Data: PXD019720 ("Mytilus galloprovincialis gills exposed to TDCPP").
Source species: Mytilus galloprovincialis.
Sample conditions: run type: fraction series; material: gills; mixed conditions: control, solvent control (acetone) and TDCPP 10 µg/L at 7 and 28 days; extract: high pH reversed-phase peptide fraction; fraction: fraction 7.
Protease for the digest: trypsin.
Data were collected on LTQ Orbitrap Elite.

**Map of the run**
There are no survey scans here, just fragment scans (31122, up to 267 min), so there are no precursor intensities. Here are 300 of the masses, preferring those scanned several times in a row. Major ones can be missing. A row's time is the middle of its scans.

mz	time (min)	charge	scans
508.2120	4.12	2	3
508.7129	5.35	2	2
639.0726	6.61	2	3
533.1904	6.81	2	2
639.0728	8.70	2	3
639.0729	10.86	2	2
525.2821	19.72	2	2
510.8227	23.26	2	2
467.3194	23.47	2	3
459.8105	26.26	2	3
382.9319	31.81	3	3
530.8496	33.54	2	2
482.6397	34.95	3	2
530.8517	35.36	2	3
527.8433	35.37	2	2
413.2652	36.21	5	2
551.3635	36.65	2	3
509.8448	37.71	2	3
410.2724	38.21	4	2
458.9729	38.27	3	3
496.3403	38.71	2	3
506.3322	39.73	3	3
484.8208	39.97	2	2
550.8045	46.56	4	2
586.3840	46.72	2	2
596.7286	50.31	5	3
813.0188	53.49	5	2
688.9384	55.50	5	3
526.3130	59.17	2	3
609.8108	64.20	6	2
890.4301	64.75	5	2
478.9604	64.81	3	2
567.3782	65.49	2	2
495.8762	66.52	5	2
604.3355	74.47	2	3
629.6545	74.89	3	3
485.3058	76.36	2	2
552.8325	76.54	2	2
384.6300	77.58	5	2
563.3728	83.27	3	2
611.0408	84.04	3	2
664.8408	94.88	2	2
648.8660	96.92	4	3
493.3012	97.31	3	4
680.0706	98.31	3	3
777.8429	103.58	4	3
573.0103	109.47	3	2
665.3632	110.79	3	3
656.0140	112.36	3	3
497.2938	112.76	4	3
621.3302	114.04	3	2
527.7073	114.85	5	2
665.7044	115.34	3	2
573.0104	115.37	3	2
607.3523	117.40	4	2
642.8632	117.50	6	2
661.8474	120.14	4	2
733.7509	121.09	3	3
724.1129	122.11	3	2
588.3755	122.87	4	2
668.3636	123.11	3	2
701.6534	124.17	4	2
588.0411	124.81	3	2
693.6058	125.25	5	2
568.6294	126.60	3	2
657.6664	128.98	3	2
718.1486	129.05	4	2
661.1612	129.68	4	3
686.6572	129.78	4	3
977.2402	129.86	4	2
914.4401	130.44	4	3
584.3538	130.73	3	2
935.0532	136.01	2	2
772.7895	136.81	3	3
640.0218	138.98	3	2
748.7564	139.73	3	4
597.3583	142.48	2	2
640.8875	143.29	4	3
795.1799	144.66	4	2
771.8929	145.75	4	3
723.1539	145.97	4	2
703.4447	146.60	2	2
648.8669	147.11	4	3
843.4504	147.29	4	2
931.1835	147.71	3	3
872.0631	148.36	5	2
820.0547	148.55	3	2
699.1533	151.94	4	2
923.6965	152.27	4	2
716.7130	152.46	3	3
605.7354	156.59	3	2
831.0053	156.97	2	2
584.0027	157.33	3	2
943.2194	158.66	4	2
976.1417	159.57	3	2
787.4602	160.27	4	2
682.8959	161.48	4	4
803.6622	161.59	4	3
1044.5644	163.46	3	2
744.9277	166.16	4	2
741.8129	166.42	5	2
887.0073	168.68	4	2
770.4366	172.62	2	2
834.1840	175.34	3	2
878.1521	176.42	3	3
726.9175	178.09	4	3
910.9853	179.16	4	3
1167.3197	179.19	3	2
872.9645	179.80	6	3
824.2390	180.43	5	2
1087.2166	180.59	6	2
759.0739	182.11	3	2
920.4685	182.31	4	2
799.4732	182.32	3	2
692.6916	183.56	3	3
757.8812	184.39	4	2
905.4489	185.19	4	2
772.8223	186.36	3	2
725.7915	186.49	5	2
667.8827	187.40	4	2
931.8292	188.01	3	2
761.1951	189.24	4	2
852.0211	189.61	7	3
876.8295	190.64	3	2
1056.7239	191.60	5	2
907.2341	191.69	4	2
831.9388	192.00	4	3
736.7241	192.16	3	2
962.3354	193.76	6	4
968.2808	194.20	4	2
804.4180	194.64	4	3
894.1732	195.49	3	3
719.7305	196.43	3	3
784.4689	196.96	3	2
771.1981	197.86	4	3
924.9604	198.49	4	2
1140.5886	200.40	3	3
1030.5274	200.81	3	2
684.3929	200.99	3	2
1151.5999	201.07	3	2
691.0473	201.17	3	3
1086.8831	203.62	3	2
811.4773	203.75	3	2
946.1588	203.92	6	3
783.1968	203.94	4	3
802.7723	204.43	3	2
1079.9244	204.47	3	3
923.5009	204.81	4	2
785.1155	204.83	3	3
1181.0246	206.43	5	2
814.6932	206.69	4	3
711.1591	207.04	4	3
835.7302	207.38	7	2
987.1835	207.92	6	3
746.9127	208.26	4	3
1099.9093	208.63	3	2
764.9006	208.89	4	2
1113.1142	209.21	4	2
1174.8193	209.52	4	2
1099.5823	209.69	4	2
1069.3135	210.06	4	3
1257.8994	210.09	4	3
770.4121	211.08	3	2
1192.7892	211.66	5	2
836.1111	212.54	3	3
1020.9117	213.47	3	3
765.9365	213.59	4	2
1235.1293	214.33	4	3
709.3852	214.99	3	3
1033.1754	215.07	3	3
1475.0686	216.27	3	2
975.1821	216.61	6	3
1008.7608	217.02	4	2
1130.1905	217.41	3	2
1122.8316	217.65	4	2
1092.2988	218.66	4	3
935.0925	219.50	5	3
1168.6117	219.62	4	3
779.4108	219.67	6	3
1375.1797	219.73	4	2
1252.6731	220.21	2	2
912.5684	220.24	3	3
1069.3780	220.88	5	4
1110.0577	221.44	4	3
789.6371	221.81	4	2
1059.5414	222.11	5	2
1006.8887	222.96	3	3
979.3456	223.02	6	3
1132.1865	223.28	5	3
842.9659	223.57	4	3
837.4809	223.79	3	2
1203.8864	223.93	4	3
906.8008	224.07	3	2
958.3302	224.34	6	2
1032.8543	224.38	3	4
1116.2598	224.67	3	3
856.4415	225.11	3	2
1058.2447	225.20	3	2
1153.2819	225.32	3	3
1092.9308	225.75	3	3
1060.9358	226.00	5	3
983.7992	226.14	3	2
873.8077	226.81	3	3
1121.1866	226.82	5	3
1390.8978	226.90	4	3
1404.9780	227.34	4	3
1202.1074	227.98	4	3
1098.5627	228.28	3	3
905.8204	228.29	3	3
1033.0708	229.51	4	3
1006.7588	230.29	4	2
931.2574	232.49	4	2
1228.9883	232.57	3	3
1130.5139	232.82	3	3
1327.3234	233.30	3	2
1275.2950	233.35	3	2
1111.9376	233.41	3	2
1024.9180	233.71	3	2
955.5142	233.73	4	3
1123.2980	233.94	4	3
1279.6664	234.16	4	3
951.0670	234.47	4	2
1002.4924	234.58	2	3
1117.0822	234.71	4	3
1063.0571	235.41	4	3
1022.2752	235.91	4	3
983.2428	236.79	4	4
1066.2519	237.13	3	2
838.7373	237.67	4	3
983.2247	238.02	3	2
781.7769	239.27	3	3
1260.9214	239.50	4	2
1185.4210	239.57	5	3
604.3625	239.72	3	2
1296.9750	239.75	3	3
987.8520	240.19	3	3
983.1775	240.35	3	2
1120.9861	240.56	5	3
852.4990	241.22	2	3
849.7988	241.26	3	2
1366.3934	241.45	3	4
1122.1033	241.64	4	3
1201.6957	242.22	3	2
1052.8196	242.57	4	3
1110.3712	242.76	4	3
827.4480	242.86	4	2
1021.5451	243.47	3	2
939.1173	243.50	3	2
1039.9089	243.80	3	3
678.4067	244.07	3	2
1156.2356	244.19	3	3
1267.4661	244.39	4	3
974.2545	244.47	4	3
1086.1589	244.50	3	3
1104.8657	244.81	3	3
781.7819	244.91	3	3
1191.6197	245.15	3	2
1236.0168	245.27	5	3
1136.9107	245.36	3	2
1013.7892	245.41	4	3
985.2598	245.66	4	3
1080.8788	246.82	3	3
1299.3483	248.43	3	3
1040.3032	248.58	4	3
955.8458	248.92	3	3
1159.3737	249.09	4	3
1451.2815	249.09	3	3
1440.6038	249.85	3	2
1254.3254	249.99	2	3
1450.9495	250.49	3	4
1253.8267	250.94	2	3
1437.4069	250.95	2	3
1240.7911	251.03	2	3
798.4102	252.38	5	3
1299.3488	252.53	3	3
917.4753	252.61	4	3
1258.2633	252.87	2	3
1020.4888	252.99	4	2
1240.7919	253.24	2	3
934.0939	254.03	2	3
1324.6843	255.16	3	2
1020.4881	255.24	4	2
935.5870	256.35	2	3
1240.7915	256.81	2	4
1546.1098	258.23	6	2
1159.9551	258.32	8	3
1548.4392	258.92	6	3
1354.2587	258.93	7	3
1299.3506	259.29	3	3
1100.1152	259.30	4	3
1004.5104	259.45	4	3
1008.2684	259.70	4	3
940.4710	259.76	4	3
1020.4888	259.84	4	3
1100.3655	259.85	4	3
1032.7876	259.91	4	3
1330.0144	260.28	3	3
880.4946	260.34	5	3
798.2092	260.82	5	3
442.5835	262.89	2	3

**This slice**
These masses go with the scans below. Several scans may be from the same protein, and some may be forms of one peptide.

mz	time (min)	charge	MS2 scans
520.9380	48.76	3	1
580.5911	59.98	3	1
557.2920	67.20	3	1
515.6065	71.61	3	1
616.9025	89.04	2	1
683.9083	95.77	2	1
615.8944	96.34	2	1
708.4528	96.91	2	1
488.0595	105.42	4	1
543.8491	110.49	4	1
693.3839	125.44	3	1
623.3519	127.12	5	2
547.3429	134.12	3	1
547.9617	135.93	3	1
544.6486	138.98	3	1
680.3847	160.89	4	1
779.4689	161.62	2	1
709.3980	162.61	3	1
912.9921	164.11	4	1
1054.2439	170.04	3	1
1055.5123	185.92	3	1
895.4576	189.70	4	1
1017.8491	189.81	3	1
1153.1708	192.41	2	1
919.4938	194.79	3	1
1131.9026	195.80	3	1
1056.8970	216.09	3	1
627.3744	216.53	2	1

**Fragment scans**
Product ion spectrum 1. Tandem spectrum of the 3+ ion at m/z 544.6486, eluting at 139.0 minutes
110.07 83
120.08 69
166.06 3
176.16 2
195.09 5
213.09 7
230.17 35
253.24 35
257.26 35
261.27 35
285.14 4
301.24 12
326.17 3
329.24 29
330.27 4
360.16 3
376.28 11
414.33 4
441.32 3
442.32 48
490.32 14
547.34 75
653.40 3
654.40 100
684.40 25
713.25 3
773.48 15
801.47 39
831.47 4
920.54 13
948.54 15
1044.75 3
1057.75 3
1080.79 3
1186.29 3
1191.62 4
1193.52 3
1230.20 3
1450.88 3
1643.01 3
Proposed sequence: [TMT6plex]-VLPDFFHGNK[TMT6plex]
Match probability: 0.99
Protein: Mab-21-like nucleotidyltransferase domain-containing protein (MGAL_10B028545, A0A8B6GA12)
Identified fragments: 110.07 is imm(H), 120.08 is imm(F), 195.09 is int(HG), 213.09 is int(PD), 230.17 is whole tag, 285.14 is int(FH), 301.24 is a1, 326.17 is int(LPD), 329.24 is b1, 360.16 is int(PDF), 376.28 is y1, 414.33 is a2, 442.32 is b2, 490.32 is y2, 547.34 is y3, 654.40 is b4, 684.40 is y4, 773.48 is a5, 801.47 is b5, 831.47 is y5, 920.54 is a6, 948.54 is b6

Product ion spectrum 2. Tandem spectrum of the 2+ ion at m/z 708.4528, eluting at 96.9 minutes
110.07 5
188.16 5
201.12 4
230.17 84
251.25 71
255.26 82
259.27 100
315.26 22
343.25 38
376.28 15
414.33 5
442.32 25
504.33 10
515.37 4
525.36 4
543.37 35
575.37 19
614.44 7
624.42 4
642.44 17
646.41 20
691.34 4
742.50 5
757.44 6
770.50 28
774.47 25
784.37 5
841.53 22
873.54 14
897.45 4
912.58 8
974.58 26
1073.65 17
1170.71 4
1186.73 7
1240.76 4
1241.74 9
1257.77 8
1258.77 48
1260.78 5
Proposed sequence: [TMT6plex]-LVTVQAAQK[TMT6plex]
Match probability: 0.99
Protein: Uncharacterized protein (AM593_08724, A0A3L5TUR2)
Identified fragments: 201.12 is int(VT), 230.17 is whole tag, 315.26 is a1, 343.25 is b1, 376.28 is y1, 414.33 is a2, 442.32 is b2, 504.33 is y2, 515.37 is a3, 525.36 is b3-H2O, 543.37 is b3, 575.37 is y3, 614.44 is a4, 624.42 is b4-H2O, 642.44 is b4, 646.41 is y4, 742.50 is a5, 757.44 is y5-NH3, 770.50 is b5, 774.47 is y5, 841.53 is b6, 873.54 is y6, 912.58 is b7, 974.58 is y7, 1073.65 is y8

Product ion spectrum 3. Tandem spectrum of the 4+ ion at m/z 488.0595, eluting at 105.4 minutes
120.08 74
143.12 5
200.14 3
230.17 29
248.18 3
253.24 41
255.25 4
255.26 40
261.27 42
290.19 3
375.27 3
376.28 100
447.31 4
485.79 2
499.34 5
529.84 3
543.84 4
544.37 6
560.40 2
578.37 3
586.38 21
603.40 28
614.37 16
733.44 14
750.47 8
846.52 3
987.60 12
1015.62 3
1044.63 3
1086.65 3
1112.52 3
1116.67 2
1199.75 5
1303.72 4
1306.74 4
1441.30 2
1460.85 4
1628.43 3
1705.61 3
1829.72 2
Proposed sequence: [TMT6plex]-RK[TMT6plex]DEVLFNIK[TMT6plex]
Match probability: 0.99
Protein: Uncharacterized protein (MGAL_10B011262, A0A8B6BQZ3)
Identified fragments: 120.08 is imm(F), 230.17 is whole tag, 376.28 is y1, 485.79 is b4-NH3^2, 543.84 is b5^2, 586.38 is y3-NH3, 603.40 is y3, 733.44 is y4-NH3, 750.47 is y4, 846.52 is y5-NH3, 987.60 is b4, 1199.75 is b6, 1460.85 is b8

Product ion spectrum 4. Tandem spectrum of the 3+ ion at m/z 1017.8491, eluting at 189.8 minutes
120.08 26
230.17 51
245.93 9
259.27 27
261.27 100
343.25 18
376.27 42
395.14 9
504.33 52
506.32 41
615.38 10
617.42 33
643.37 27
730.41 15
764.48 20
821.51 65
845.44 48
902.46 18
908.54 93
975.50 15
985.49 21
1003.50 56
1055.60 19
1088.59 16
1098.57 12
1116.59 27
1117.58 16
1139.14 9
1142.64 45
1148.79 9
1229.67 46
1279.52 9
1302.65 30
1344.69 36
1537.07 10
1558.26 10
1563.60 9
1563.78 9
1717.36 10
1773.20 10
Proposed sequence: [TMT6plex]-IYHSDGTLLDGSNFC[Carbamidomethyl]SFSGFLQK[TMT6plex]
Match probability: 0.99
Protein: C1q domain-containing protein (MGAL_10B058542, A0A8B6DVP0)
Identified fragments: 120.08 is imm(F), 230.17 is whole tag, 343.25 is b1, 376.27 is y1, 395.14 is int(FC[Carbamidomethyl]S), 504.33 is y2, 506.32 is b2, 615.38 is a3, 617.42 is y3, 643.37 is b3, 730.41 is b4, 764.48 is y4, 821.51 is y5, 845.44 is b5, 902.46 is b6, 908.54 is y6, 975.50 is a7, 985.49 is b7-H2O, 1003.50 is b7, 1055.60 is y7, 1088.59 is a8, 1098.57 is b8-H2O, 1116.59 is b8, 1142.64 is y8, 1229.67 is b9, 1302.65 is y9, 1344.69 is b10, 1563.78 is y11

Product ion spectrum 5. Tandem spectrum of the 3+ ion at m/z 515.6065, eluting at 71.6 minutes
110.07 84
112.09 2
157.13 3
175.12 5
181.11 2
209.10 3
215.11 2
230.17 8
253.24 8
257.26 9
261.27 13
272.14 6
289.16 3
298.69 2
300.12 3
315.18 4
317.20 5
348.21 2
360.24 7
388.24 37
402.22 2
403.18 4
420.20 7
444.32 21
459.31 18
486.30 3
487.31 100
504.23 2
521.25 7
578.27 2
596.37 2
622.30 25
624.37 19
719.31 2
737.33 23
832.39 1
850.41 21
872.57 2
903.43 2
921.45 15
Proposed sequence: [TMT6plex]-SAVHALDTTMGGR
Match probability: 0.99
Protein: Anaphase-promoting complex subunit 4-like WD40 domain-containing protein (MGAL_10B028271, A0A8B6BXY5)
Identified fragments: 110.07 is imm(H), 112.09 is imm(R-NH3), 175.12 is y1, 181.11 is int(HA-CO), 209.10 is int(HA), 215.11 is y2-NH3, 230.17 is whole tag, 272.14 is y3-NH3, 289.16 is y3, 317.20 is b1, 348.21 is b5^2, 360.24 is a2, 388.24 is b2, 403.18 is y4-NH3, 420.20 is y4, 459.31 is a3, 487.31 is b3, 504.23 is y5-NH3, 521.25 is y5, 596.37 is a4, 622.30 is y6, 624.37 is b4, 719.31 is y7-H2O, 737.33 is y7, 832.39 is y8-H2O, 850.41 is y8, 903.43 is y9-H2O, 921.45 is y9

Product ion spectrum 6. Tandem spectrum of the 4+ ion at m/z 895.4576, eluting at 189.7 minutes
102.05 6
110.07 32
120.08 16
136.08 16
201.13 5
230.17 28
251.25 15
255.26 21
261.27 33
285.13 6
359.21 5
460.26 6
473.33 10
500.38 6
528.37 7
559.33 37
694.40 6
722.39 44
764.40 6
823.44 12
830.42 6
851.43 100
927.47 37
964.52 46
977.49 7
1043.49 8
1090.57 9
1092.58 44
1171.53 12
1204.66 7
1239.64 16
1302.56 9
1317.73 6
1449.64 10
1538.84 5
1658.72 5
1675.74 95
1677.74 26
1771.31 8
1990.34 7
Proposed sequence: [TMT6plex]-ETVYEIQFHAVK[TMT6plex]PEFMEDYLNQFSR
Match probability: 0.99
Protein: NIPSNAP domain-containing protein (MGAL_10B048721, A0A8B6HP87)
Identified fragments: 102.05 is imm(E), 110.07 is imm(H), 120.08 is imm(F), 136.08 is imm(Y), 230.17 is whole tag, 285.13 is int(FH), 359.21 is b1, 460.26 is b2, 528.37 is int(AVK[TMT6plex]), 559.33 is b3, 694.40 is a4, 722.39 is b4, 764.40 is y6, 823.44 is a5, 851.43 is b5, 927.47 is y7, 964.52 is b6, 1092.58 is b7, 1171.53 is y9, 1239.64 is b8, 1449.64 is y11, 1658.72 is y13-NH3, 1675.74 is y13

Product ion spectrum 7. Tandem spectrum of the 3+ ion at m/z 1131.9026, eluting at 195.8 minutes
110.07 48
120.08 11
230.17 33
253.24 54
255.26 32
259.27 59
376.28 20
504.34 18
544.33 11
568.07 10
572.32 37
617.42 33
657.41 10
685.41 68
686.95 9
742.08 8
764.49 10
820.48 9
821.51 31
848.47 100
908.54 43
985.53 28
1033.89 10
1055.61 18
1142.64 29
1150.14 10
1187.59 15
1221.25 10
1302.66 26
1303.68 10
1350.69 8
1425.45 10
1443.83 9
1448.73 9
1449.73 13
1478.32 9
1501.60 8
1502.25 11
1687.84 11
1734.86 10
Relative to scan 4, the neutral mass is about 342.16 Da heavier. Shared peaks include that scan's y2, y3, y4, y5, y6, y7, y8 and y9. Shifted by that mass: scan 4's b1 to 685.41 (b4 here), b2 to 848.47 (b5 here), b3 to 985.53 (b6 here), b5 to 1187.59 (b8 here).
Proposed sequence: [TMT6plex]-VNEIYHSDGTLLDGSNFC[Carbamidomethyl]SFSGFLQK[TMT6plex]
Match probability: 0.99
Protein: C1q domain-containing protein (MGAL_10B058542, A0A8B6DVP0)
Identified fragments: 110.07 is imm(H), 120.08 is imm(F), 230.17 is whole tag, 376.28 is y1, 504.34 is y2, 544.33 is a3, 572.32 is b3, 617.42 is y3, 657.41 is a4, 685.41 is b4, 764.49 is y4, 820.48 is a5, 821.51 is y5, 848.47 is b5, 908.54 is y6, 985.53 is b6, 1055.61 is y7, 1142.64 is y8, 1187.59 is b8, 1302.66 is y9, 1449.73 is y10

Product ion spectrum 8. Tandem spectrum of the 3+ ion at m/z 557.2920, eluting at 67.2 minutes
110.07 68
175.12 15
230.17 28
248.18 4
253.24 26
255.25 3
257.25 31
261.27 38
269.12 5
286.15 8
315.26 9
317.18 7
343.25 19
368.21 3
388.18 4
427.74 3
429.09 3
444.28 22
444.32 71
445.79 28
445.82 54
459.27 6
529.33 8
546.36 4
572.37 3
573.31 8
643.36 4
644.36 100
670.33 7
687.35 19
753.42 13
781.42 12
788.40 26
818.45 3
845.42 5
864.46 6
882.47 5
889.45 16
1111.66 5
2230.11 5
Proposed sequence: [TMT6plex]-IWDHTTNNGVQR
Match probability: 0.99
Protein: Anaphase-promoting complex subunit 4-like WD40 domain-containing protein (MGAL_10B028271, A0A8B6BXY5)
Identified fragments: 110.07 is imm(H), 175.12 is y1, 230.17 is whole tag, 286.15 is y2-NH3, 315.26 is a1, 343.25 is b1, 459.27 is y4, 529.33 is b2, 573.31 is y5, 644.36 is b3, 670.33 is y6-NH3, 687.35 is y6, 753.42 is a4, 781.42 is b4, 788.40 is y7, 864.46 is b5-H2O, 882.47 is b5, 889.45 is y8

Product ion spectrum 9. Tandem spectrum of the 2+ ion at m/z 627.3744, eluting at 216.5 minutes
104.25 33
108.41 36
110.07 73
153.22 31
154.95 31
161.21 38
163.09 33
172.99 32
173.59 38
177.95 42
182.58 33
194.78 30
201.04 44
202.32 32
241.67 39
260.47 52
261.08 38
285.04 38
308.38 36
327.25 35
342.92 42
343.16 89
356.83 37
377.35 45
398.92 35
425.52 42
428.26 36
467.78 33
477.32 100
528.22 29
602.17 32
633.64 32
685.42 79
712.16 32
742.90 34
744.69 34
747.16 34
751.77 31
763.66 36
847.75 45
Proposed sequence: unassigned

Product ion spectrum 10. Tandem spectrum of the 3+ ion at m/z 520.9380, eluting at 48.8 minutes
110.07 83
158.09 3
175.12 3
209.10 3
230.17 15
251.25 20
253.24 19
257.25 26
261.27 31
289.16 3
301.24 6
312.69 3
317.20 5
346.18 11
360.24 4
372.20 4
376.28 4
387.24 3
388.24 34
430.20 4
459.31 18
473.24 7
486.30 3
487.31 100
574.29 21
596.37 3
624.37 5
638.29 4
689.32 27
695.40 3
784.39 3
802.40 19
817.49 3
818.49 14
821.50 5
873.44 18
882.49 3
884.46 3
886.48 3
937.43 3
Relative to scan 5, the neutral mass is about 15.99 Da heavier. The peaks in common include scan 5's b1, b2, b3, b4, y1 and y3. Shifted by that mass: that scan's y6 to 638.29.
Proposed sequence: [TMT6plex]-SAVHALDTTM[Oxidation]GGR
Match probability: 0.99
Protein: Anaphase-promoting complex subunit 4-like WD40 domain-containing protein (MGAL_10B028271, A0A8B6BXY5)
Identified fragments: 110.07 is imm(H), 158.09 is y1-NH3, 175.12 is y1, 209.10 is int(HA), 230.17 is whole tag, 289.16 is y3, 312.69 is b4^2, 317.20 is b1, 360.24 is a2, 372.20 is y4-CH4SO, 388.24 is b2, 459.31 is a3, 473.24 is y5-CH4SO, 487.31 is b3, 574.29 is y6-CH4SO, 596.37 is a4, 624.37 is b4, 638.29 is y6, 689.32 is y7-CH4SO, 695.40 is b5, 802.40 is y8-CH4SO, 873.44 is y9-CH4SO

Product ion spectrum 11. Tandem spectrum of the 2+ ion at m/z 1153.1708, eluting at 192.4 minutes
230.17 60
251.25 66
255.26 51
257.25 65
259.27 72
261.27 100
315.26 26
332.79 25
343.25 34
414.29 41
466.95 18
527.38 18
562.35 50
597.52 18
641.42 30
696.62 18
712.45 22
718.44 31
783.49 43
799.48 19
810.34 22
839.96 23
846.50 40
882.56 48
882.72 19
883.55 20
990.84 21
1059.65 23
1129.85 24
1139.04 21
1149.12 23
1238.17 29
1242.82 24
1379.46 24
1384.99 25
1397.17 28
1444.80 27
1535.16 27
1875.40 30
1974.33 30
Proposed sequence: [TMT6plex]-LAIGGAAVYVTVDQGVWK[TMT6plex]
Match probability: 0.99
Protein: MICOS complex subunit MIC13 (AM593_01520, A0A409V7G5)
Identified fragments: 230.17 is whole tag, 315.26 is a1, 343.25 is b1, 414.29 is b2, 527.38 is b3, 562.35 is y2, 641.42 is b5, 712.45 is b6, 718.44 is y4, 783.49 is b7, 846.50 is y5, 882.56 is b8

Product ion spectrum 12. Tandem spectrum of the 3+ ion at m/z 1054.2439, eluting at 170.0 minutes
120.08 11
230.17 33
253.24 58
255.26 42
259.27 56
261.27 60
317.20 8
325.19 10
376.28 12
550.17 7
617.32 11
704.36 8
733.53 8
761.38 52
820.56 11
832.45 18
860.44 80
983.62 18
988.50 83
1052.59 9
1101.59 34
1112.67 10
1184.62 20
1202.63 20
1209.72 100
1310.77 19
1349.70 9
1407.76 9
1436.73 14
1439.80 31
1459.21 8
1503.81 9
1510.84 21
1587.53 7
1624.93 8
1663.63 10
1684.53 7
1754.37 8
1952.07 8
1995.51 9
Proposed sequence: [TMT6plex]-SWNSGVQLTFSTLAETPEYSK[TMT6plex]K[TMT6plex]
Match probability: 0.99
Protein: MICOS complex subunit MIC13 (AM593_01520, A0A409V7G5)
Identified fragments: 120.08 is imm(F), 230.17 is whole tag, 317.20 is b1, 376.28 is y1, 617.32 is b3, 704.36 is b4, 733.53 is y2, 761.38 is b5, 820.56 is y3, 832.45 is a6, 860.44 is b6, 983.62 is y4, 988.50 is b7, 1101.59 is b8, 1112.67 is y5, 1184.62 is b9-H2O, 1202.63 is b9, 1209.72 is y6, 1310.77 is y7, 1349.70 is b10, 1436.73 is b11, 1439.80 is y8, 1510.84 is y9

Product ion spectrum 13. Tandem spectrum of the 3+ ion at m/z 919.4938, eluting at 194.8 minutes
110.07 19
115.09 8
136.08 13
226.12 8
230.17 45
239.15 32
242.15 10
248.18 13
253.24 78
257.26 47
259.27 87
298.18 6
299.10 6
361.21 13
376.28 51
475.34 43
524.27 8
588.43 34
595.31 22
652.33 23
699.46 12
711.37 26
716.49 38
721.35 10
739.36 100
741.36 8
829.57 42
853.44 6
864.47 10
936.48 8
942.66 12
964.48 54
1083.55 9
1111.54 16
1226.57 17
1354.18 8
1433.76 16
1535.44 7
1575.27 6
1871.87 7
Proposed sequence: [TMT6plex]-MYAGSPQFN[Deamidated]GSGANTTILQLVK[TMT6plex]
Match probability: 0.90
Protein: C1q domain-containing protein (MGAL_10B058542, A0A8B6DVP0)
Identified fragments: 136.08 is imm(Y), 226.12 is int(PQ), 230.17 is whole tag, 242.15 is int(LQ), 361.21 is b1, 376.28 is y1, 475.34 is y2, 524.27 is b2, 588.43 is y3, 595.31 is b3, 652.33 is b4, 699.46 is y4-NH3, 711.37 is a5, 716.49 is y4, 721.35 is b5-H2O, 739.36 is b5, 829.57 is y5, 936.48 is a7, 942.66 is y6, 964.48 is b7, 1083.55 is a8, 1111.54 is b8, 1226.57 is b9

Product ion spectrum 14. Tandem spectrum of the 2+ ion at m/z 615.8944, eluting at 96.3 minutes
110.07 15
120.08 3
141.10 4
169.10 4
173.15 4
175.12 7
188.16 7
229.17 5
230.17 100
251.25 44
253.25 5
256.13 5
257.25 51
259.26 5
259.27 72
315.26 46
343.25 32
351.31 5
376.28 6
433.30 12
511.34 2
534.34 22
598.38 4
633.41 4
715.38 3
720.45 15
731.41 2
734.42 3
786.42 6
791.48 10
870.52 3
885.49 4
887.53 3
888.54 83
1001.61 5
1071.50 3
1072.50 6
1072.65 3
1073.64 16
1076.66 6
Proposed sequence: [TMT6plex]-IPASVTGK[TMT6plex]
Match probability: 0.99
Protein: Mab-21-like nucleotidyltransferase domain-containing protein (MGAL_10B028545, A0A8B6GA12)
Identified fragments: 230.17 is whole tag, 256.13 is int(PAS), 315.26 is a1, 343.25 is b1, 376.28 is y1, 433.30 is y2, 511.34 is b3, 534.34 is y3, 598.38 is b4, 633.41 is y4, 720.45 is y5, 791.48 is y6, 870.52 is y7-H2O, 888.54 is y7

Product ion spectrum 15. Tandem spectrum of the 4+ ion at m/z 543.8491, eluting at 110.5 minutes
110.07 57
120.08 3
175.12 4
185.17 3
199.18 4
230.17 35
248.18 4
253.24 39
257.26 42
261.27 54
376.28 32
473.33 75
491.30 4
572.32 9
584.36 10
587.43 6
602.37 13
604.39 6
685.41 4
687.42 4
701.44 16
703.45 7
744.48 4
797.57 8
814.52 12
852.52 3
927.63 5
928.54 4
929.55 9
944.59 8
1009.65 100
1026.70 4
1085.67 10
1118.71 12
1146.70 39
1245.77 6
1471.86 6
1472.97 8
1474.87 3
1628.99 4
Proposed sequence: [TMT6plex]-K[TMT6plex]PLPDHVIIVEPK[TMT6plex]
Match probability: 0.99
Protein: 40S ribosomal protein S3 (MGAL_10B073729, A0A8B6DCE2)
Identified fragments: 110.07 is imm(H), 230.17 is whole tag, 376.28 is y1, 473.33 is y2, 584.36 is y3-H2O, 587.43 is b1, 602.37 is y3, 701.44 is y4, 797.57 is b3, 814.52 is y5, 1009.65 is b5, 1118.71 is a6, 1146.70 is b6, 1245.77 is b7, 1471.86 is y11-NH3

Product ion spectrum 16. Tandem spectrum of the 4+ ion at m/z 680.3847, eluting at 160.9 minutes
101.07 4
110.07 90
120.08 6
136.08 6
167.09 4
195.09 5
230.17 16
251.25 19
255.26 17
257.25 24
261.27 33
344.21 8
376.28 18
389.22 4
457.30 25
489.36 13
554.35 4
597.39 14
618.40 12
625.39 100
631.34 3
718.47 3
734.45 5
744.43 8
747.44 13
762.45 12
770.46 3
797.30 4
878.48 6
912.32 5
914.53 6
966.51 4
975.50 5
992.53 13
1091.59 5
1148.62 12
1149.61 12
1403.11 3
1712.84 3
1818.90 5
Proposed sequence: [TMT6plex]-NLPAHLFAIGIGHGVNMEELK[TMT6plex]
Match probability: 0.99
Protein: Collagen, type VI, alpha (MGAL_10B046108, A0A8B6EL31)
Identified fragments: 110.07 is imm(H), 120.08 is imm(F), 167.09 is int(GH-CO), 195.09 is int(GH), 230.17 is whole tag, 344.21 is b1, 376.28 is y1, 389.22 is int(FAIG), 457.30 is b2, 489.36 is y2, 554.35 is b3, 597.39 is a4, 618.40 is y3, 625.39 is b4, 734.45 is a5, 744.43 is b5-H2O, 747.44 is y4, 762.45 is b5, 878.48 is y5, 975.50 is y6-NH3, 992.53 is y6, 1091.59 is y7, 1148.62 is y8

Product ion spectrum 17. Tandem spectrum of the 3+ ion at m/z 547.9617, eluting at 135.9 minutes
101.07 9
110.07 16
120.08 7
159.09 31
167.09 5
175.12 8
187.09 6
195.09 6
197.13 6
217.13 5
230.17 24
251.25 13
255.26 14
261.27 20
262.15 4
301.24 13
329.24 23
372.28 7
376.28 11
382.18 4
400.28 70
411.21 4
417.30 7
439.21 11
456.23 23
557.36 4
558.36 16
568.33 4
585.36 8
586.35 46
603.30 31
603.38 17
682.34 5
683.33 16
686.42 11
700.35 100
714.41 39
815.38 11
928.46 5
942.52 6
Proposed sequence: [TMT6plex]-VAWQIDPFGHSR
Match probability: 0.99
Protein: Alpha-mannosidase (MGAL_10B028265, A0A8B6FCA2)
Identified fragments: 101.07 is imm(Q), 110.07 is imm(H), 120.08 is imm(F), 159.09 is imm(W), 167.09 is int(GH-CO), 175.12 is y1, 195.09 is int(GH), 230.17 is whole tag, 262.15 is y2, 301.24 is a1, 329.24 is b1, 372.28 is a2, 382.18 is y3-NH3, 400.28 is b2, 439.21 is y4-NH3, 456.23 is y4, 558.36 is a3, 586.35 is b3, 603.30 is y5, 682.34 is y6-H2O, 683.33 is y6-NH3, 686.42 is a4, 700.35 is y6, 714.41 is b4, 815.38 is y7, 928.46 is y8, 942.52 is b6

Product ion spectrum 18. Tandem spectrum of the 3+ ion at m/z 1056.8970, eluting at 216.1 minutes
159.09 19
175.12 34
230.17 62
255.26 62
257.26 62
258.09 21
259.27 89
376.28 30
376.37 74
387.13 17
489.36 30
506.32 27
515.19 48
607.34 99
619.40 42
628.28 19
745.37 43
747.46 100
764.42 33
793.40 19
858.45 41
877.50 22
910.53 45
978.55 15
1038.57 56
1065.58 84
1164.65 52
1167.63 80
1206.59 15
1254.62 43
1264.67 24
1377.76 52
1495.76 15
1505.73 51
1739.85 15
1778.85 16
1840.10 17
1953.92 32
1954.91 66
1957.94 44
Proposed sequence: [TMT6plex]-YLLQYQEPIPC[Carbamidomethyl]EQLVSTLC[Carbamidomethyl]DIK[TMT6plex]
Match probability: 0.99
Protein: Poly [ADP-ribose] polymerase (MGAL_10B060270, A0A8B6H7E1)
Identified fragments: 230.17 is whole tag, 258.09 is int(PC[Carbamidomethyl]), 376.28 is y1, 387.13 is int(PC[Carbamidomethyl]E), 489.36 is y2, 506.32 is b2, 515.19 is int(PC[Carbamidomethyl]EQ), 619.40 is b3, 628.28 is int(PC[Carbamidomethyl]EQL), 747.46 is b4, 764.42 is y4, 877.50 is y5, 910.53 is b5, 978.55 is y6, 1038.57 is b6, 1065.58 is y7, 1164.65 is y8, 1167.63 is b7, 1264.67 is b8, 1377.76 is b9

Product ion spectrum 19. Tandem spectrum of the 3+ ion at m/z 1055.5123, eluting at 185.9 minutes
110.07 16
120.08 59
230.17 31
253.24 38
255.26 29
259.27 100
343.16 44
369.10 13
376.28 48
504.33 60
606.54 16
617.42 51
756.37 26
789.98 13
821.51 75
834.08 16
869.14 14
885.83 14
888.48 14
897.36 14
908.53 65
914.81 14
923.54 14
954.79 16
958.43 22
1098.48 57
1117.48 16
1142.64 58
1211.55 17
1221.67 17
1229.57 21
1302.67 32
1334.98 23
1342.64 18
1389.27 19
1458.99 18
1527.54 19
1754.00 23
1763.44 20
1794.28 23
Compared with scan 7, this peptide measures about 229.17 Da lighter. The peaks in common include scan 7's y1, y2, y3, y5, y6, y8 and y9. Shifted by that mass: that scan's b3 to 343.16, b6 to 756.37, b8 to 958.43.
Proposed sequence: VNEIYHSDGTLLDGSNFC[Carbamidomethyl]SFSGFLQK[TMT6plex]
Match probability: 0.90
Protein: C1q domain-containing protein (MGAL_10B058542, A0A8B6DVP0)
Identified fragments: 110.07 is imm(H), 120.08 is imm(F), 230.17 is whole tag, 343.16 is b3, 376.28 is y1, 504.33 is y2, 617.42 is y3, 756.37 is b6, 821.51 is y5, 908.53 is y6, 958.43 is b8, 1098.48 is b10-H2O, 1142.64 is y8, 1229.57 is b11, 1302.67 is y9

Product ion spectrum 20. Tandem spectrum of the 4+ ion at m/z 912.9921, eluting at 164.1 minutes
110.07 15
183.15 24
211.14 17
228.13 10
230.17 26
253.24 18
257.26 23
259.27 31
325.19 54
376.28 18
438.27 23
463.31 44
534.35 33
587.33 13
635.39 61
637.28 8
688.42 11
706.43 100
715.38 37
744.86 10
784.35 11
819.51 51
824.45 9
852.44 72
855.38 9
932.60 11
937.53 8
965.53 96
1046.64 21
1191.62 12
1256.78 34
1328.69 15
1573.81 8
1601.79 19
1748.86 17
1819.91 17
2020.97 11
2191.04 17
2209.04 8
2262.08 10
Proposed sequence: [TMT6plex]-EVEQHIPEHC[Carbamidomethyl]IFASNTSALPINLIATASK[TMT6plex]
Match probability: 0.99
Protein: Trifunctional enzyme subunit alpha, mitochondrial (MGAL_10B033388, A0A8B6CMG1)
Identified fragments: 110.07 is imm(H), 183.15 is int(IP-CO), 211.14 is int(IP), 228.13 is int(IN), 230.17 is whole tag, 325.19 is int(PIN), 376.28 is y1, 438.27 is int(LPIN), 463.31 is y2, 534.35 is y3, 587.33 is b3, 635.39 is y4, 637.28 is int(PEHC[Carbamidomethyl]I), 688.42 is y5-H2O, 706.43 is y5, 715.38 is b4, 744.86 is b10^2, 784.35 is int(PEHC[Carbamidomethyl]IF), 819.51 is y6, 824.45 is a5, 852.44 is b5, 932.60 is y7, 937.53 is a6, 965.53 is b6, 1046.64 is y8, 1191.62 is b8, 1256.78 is y10, 1328.69 is b9, 1573.81 is a11, 1601.79 is b11, 1748.86 is b12, 1819.91 is b13, 2020.97 is b15, 2191.04 is b17-H2O, 2209.04 is b17, 2262.08 is b18-H2O

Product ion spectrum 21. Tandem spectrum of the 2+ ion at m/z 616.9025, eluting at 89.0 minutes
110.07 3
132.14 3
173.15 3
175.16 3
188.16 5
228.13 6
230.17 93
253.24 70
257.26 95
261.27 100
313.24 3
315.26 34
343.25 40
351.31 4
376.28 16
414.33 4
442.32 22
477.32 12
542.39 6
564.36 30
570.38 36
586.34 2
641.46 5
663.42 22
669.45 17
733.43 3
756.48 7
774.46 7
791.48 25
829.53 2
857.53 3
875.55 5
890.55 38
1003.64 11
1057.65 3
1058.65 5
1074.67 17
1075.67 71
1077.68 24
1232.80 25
Proposed sequence: [TMT6plex]-IVQVSTK[TMT6plex]
Match probability: 0.95
Protein: Collagen, type VI, alpha (MGAL_10B046108, A0A8B6EL31)
Identified fragments: 230.17 is whole tag, 315.26 is a1, 343.25 is b1, 376.28 is y1, 414.33 is a2, 442.32 is b2, 477.32 is y2, 542.39 is a3, 564.36 is y3, 570.38 is b3, 641.46 is a4, 663.42 is y4, 669.45 is b4, 756.48 is b5, 774.46 is y5-NH3, 791.48 is y5, 829.53 is a6, 857.53 is b6, 890.55 is y6, 1232.80 is prec

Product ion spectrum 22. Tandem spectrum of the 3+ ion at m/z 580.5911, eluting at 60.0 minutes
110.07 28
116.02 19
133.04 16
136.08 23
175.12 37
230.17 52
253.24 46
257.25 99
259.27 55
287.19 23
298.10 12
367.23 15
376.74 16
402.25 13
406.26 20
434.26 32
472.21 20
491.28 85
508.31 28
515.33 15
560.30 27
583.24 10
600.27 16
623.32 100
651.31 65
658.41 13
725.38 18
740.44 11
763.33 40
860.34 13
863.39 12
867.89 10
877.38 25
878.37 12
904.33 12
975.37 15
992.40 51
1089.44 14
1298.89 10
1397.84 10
Proposed sequence: [TMT6plex]-GFGC[Carbamidomethyl]PN[Deamidated]NYQC[Carbamidomethyl]HR
Match probability: 0.98
Protein: Defensin MGD-1 (FH3, P80571)
Identified fragments: 110.07 is imm(H), 133.04 is imm(C(cam)), 136.08 is imm(Y), 175.12 is y1, 230.17 is whole tag, 287.19 is b1, 298.10 is int(C[Carbamidomethyl]H), 406.26 is a2, 434.26 is b2, 472.21 is y3, 491.28 is b3, 583.24 is y4-NH3, 600.27 is y4, 623.32 is a4, 651.31 is b4, 763.33 is y5, 860.34 is y6-NH3, 863.39 is b6, 877.38 is y6, 975.37 is y7-NH3, 992.40 is y7

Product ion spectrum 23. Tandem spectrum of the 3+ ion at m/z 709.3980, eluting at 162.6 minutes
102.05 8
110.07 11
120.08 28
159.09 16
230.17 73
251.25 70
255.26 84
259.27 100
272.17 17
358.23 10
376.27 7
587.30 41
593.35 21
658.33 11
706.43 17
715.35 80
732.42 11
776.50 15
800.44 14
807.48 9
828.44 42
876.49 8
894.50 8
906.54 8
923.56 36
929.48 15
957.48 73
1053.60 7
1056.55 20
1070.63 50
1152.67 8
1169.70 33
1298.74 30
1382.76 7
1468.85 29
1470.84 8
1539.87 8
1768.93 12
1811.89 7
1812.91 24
Proposed sequence: [TMT6plex]-QNDAGLEVFFFK[TMT6plex]PR
Match probability: 0.99
Protein: Uncharacterized protein (MGAL_10B011262, A0A8B6BQZ3)
Identified fragments: 102.05 is imm(E), 120.08 is imm(F), 230.17 is whole tag, 272.17 is y2, 358.23 is b1, 587.30 is b3, 658.33 is b4, 715.35 is b5, 776.50 is y4, 800.44 is a6, 828.44 is b6, 906.54 is y5-NH3, 923.56 is y5, 929.48 is a7, 957.48 is b7, 1053.60 is y6-NH3, 1056.55 is b8, 1070.63 is y6, 1152.67 is y7-NH3, 1169.70 is y7, 1298.74 is y8, 1468.85 is y10, 1539.87 is y11

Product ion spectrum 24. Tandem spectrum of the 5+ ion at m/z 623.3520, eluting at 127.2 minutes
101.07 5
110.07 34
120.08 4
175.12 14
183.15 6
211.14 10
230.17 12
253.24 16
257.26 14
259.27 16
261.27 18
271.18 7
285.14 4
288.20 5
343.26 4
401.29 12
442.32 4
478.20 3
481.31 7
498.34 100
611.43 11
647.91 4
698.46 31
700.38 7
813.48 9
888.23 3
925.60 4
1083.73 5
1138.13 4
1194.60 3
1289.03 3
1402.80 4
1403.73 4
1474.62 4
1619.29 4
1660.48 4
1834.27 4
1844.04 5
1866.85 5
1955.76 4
Proposed sequence: [TMT6plex]-LVSK[TMT6plex]PVPDHQFHVDNQDSLPLIR
Match probability: 0.99
Protein: Collagen, type VI, alpha (MGAL_10B046108, A0A8B6EL31)
Identified fragments: 101.07 is imm(Q), 110.07 is imm(H), 120.08 is imm(F), 175.12 is y1, 183.15 is int(LP-CO), 211.14 is int(LP), 230.17 is whole tag, 271.18 is y2-NH3, 285.14 is int(FH), 288.20 is y2, 343.26 is b1, 401.29 is y3, 442.32 is b2, 478.20 is int(PDHQ), 481.31 is y4-NH3, 498.34 is y4, 611.43 is y5, 647.91 is b8^2, 698.46 is y6, 813.48 is y7, 1844.04 is b12

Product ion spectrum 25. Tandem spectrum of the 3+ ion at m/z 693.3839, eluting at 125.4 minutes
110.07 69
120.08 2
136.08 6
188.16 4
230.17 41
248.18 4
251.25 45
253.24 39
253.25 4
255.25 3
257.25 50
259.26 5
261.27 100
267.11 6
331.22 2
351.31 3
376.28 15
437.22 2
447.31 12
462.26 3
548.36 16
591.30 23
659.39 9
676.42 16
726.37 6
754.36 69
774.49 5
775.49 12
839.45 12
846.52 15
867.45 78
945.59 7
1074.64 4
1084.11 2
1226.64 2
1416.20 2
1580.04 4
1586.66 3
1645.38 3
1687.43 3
Proposed sequence: [TMT6plex]-TMEYLHEVAVQTAK[TMT6plex]
Match probability: 0.99
Protein: Trifunctional enzyme subunit alpha, mitochondrial (MGAL_10B033388, A0A8B6CMG1)
Identified fragments: 110.07 is imm(H), 136.08 is imm(Y), 230.17 is whole tag, 267.11 is int(HE), 331.22 is b1, 376.28 is y1, 437.22 is int(HEVA), 447.31 is y2, 462.26 is b2, 548.36 is y3, 591.30 is b3, 659.39 is y4-NH3, 676.42 is y4, 726.37 is a4, 754.36 is b4, 775.49 is y5, 839.45 is a5, 846.52 is y6, 867.45 is b5, 945.59 is y7, 1074.64 is y8

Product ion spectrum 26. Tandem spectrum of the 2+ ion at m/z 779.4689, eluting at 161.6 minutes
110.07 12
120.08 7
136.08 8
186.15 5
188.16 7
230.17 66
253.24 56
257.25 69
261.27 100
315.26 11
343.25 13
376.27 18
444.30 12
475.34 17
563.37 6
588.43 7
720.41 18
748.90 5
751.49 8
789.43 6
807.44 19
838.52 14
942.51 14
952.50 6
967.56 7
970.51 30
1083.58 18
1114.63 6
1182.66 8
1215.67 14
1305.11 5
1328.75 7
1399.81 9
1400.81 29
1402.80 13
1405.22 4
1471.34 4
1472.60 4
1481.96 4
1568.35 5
Proposed sequence: [TMT6plex]-LTFESYIVK[TMT6plex]
Match probability: 0.99
Protein: Cyclic nucleotide-binding domain-containing protein (MGAL_10B003172, A0A8B6H511)
Identified fragments: 120.08 is imm(F), 136.08 is imm(Y), 230.17 is whole tag, 315.26 is a1, 343.25 is b1, 376.27 is y1, 444.30 is b2, 475.34 is y2, 563.37 is a3, 588.43 is y3, 720.41 is b4, 751.49 is y4, 789.43 is b5-H2O, 807.44 is b5, 838.52 is y5, 942.51 is a6, 952.50 is b6-H2O, 967.56 is y6, 970.51 is b6, 1083.58 is b7, 1114.63 is y7, 1182.66 is b8, 1215.67 is y8

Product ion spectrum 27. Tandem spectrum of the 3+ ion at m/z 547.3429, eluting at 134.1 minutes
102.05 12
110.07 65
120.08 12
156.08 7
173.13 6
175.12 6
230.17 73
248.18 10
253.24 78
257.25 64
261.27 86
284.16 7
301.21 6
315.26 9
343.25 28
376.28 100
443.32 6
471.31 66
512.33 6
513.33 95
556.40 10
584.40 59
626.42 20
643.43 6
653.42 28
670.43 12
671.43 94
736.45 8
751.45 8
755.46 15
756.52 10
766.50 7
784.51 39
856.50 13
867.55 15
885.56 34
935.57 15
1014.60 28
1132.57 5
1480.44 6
Proposed sequence: [TMT6plex]-LQLSLTELHK[TMT6plex]
Match probability: 0.99
Protein: Uncharacterized protein (MGAL_10B065112, A0A8B6FZZ5)
Identified fragments: 102.05 is imm(E), 110.07 is imm(H), 230.17 is whole tag, 315.26 is a1, 343.25 is b1, 376.28 is y1, 443.32 is a2, 471.31 is b2, 513.33 is y2, 556.40 is a3, 584.40 is b3, 626.42 is y3, 643.43 is a4, 653.42 is b4-H2O, 671.43 is b4, 755.46 is y4, 756.52 is a5, 766.50 is b5-H2O, 784.51 is b5, 856.50 is y5, 867.55 is b6-H2O, 885.56 is b6, 1014.60 is b7

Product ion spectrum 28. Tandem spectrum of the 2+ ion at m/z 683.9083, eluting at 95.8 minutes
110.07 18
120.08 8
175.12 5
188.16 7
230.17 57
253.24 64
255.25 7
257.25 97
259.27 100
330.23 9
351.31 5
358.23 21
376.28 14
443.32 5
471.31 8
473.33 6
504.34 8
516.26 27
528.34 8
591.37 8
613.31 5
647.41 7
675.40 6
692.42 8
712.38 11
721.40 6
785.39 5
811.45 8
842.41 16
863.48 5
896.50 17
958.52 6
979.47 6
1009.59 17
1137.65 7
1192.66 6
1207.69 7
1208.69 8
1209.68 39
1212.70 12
Proposed sequence: [TMT6plex]-QLGFTSGAK[TMT6plex]
Match probability: 0.99
Protein: Neurotrypsin (MGAL_10B004920, A0A8B6GBY5)
Identified fragments: 120.08 is imm(F), 230.17 is whole tag, 330.23 is a1, 358.23 is b1, 376.28 is y1, 443.32 is a2, 471.31 is b2, 504.34 is y3, 528.34 is b3, 591.37 is y4, 647.41 is a4, 675.40 is b4, 692.42 is y5, 863.48 is b6, 896.50 is y7, 1009.59 is y8

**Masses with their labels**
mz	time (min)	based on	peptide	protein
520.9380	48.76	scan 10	[TMT6plex]-SAVHALDTTM[Oxidation]GGR	Anaphase-promoting complex subunit 4-like WD40 domain-containing protein (A0A8B6BXY5)
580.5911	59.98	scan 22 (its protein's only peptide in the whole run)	[TMT6plex]-GFGC[Carbamidomethyl]PN[Deamidated]NYQC[Carbamidomethyl]HR	FH3 (rests on one peptide)
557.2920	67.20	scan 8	[TMT6plex]-IWDHTTNNGVQR	Anaphase-promoting complex subunit 4-like WD40 domain-containing protein (A0A8B6BXY5)
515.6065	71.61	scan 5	[TMT6plex]-SAVHALDTTMGGR	Anaphase-promoting complex subunit 4-like WD40 domain-containing protein (A0A8B6BXY5)
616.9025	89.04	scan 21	[TMT6plex]-IVQVSTK[TMT6plex]	Collagen, type VI, alpha (A0A8B6EL31)
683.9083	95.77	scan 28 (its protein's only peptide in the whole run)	[TMT6plex]-QLGFTSGAK[TMT6plex]	Neurotrypsin (A0A8B6GBY5) (rests on one peptide)
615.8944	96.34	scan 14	[TMT6plex]-IPASVTGK[TMT6plex]	Mab-21-like nucleotidyltransferase domain-containing protein (A0A8B6GA12)
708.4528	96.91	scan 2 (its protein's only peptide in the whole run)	[TMT6plex]-LVTVQAAQK[TMT6plex]	Uncharacterized protein (A0A3L5TUR2) (rests on one peptide)
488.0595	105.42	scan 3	[TMT6plex]-RK[TMT6plex]DEVLFNIK[TMT6plex]	Uncharacterized protein (A0A8B6BQZ3)
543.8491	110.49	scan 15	[TMT6plex]-K[TMT6plex]PLPDHVIIVEPK[TMT6plex]	40S ribosomal protein S3 (A0A8B6DCE2)
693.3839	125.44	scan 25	[TMT6plex]-TMEYLHEVAVQTAK[TMT6plex]	Trifunctional enzyme subunit alpha, mitochondrial (A0A8B6CMG1)
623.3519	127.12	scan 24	[TMT6plex]-LVSK[TMT6plex]PVPDHQFHVDNQDSLPLIR	Collagen, type VI, alpha (A0A8B6EL31)
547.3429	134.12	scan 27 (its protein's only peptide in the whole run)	[TMT6plex]-LQLSLTELHK[TMT6plex]	Uncharacterized protein (A0A8B6FZZ5) (rests on one peptide)
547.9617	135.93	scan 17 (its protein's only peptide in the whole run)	[TMT6plex]-VAWQIDPFGHSR	Alpha-mannosidase (A0A8B6FCA2) (rests on one peptide)
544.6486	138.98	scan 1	[TMT6plex]-VLPDFFHGNK[TMT6plex]	Mab-21-like nucleotidyltransferase domain-containing protein (A0A8B6GA12)
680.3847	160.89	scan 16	[TMT6plex]-NLPAHLFAIGIGHGVNMEELK[TMT6plex]	Collagen, type VI, alpha (A0A8B6EL31)
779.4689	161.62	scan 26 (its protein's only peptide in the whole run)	[TMT6plex]-LTFESYIVK[TMT6plex]	Cyclic nucleotide-binding domain-containing protein (A0A8B6H511) (rests on one peptide)
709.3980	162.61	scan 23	[TMT6plex]-QNDAGLEVFFFK[TMT6plex]PR	Uncharacterized protein (A0A8B6BQZ3)
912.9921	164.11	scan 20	[TMT6plex]-EVEQHIPEHC[Carbamidomethyl]IFASNTSALPINLIATASK[TMT6plex]	Trifunctional enzyme subunit alpha, mitochondrial (A0A8B6CMG1)
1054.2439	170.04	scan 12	[TMT6plex]-SWNSGVQLTFSTLAETPEYSK[TMT6plex]K[TMT6plex]	MICOS complex subunit MIC13 (A0A409V7G5)
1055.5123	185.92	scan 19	VNEIYHSDGTLLDGSNFC[Carbamidomethyl]SFSGFLQK[TMT6plex]	C1q domain-containing protein (A0A8B6DVP0)
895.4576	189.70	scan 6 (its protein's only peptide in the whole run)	[TMT6plex]-ETVYEIQFHAVK[TMT6plex]PEFMEDYLNQFSR	NIPSNAP domain-containing protein (A0A8B6HP87) (rests on one peptide)
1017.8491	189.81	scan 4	[TMT6plex]-IYHSDGTLLDGSNFC[Carbamidomethyl]SFSGFLQK[TMT6plex]	C1q domain-containing protein (A0A8B6DVP0)
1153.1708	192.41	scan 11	[TMT6plex]-LAIGGAAVYVTVDQGVWK[TMT6plex]	MICOS complex subunit MIC13 (A0A409V7G5)
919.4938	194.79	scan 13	[TMT6plex]-MYAGSPQFN[Deamidated]GSGANTTILQLVK[TMT6plex]	C1q domain-containing protein (A0A8B6DVP0)
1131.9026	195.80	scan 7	[TMT6plex]-VNEIYHSDGTLLDGSNFC[Carbamidomethyl]SFSGFLQK[TMT6plex]	C1q domain-containing protein (A0A8B6DVP0)
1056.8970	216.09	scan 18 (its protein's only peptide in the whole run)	[TMT6plex]-YLLQYQEPIPC[Carbamidomethyl]EQLVSTLC[Carbamidomethyl]DIK[TMT6plex]	Poly [ADP-ribose] polymerase (A0A8B6H7E1) (rests on one peptide)
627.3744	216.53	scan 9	unknown	-

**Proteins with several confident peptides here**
- Scans 1 and 14: 2 peptides of Mab-21-like nucleotidyltransferase domain-containing protein (MGAL_10B028545, A0A8B6GA12). These scans cover residues 227-234 and 361-370 of its 424 residues.
- Scans 3 and 23: 2 peptides of Uncharacterized protein (MGAL_10B011262, A0A8B6BQZ3). These scans cover residues 83-106 of its 146 residues.
- Scans 4, 7, 13 and 19: 3 peptides of C1q domain-containing protein (MGAL_10B058542, A0A8B6DVP0). These scans cover residues 79-100 and 108-133 of its 133 residues.
- Scans 5, 8 and 10: 2 peptides of Anaphase-promoting complex subunit 4-like WD40 domain-containing protein (MGAL_10B028271, A0A8B6BXY5). These scans cover residues 210-221 and 315-327 of its 344 residues.
- Scans 11 and 12: 2 peptides of MICOS complex subunit MIC13 (AM593_01520, A0A409V7G5). These scans cover residues 17-34 and 76-97 of its 112 residues.
- Scans 16, 21 and 24: 3 peptides of Collagen, type VI, alpha (MGAL_10B046108, A0A8B6EL31). These scans cover residues 157-177, 537-543 and 601-623 of its 913 residues.
- Scans 20 and 25: 2 peptides of Trifunctional enzyme subunit alpha, mitochondrial (MGAL_10B033388, A0A8B6CMG1). These scans cover residues 235-248 and 462-490 of its 764 residues.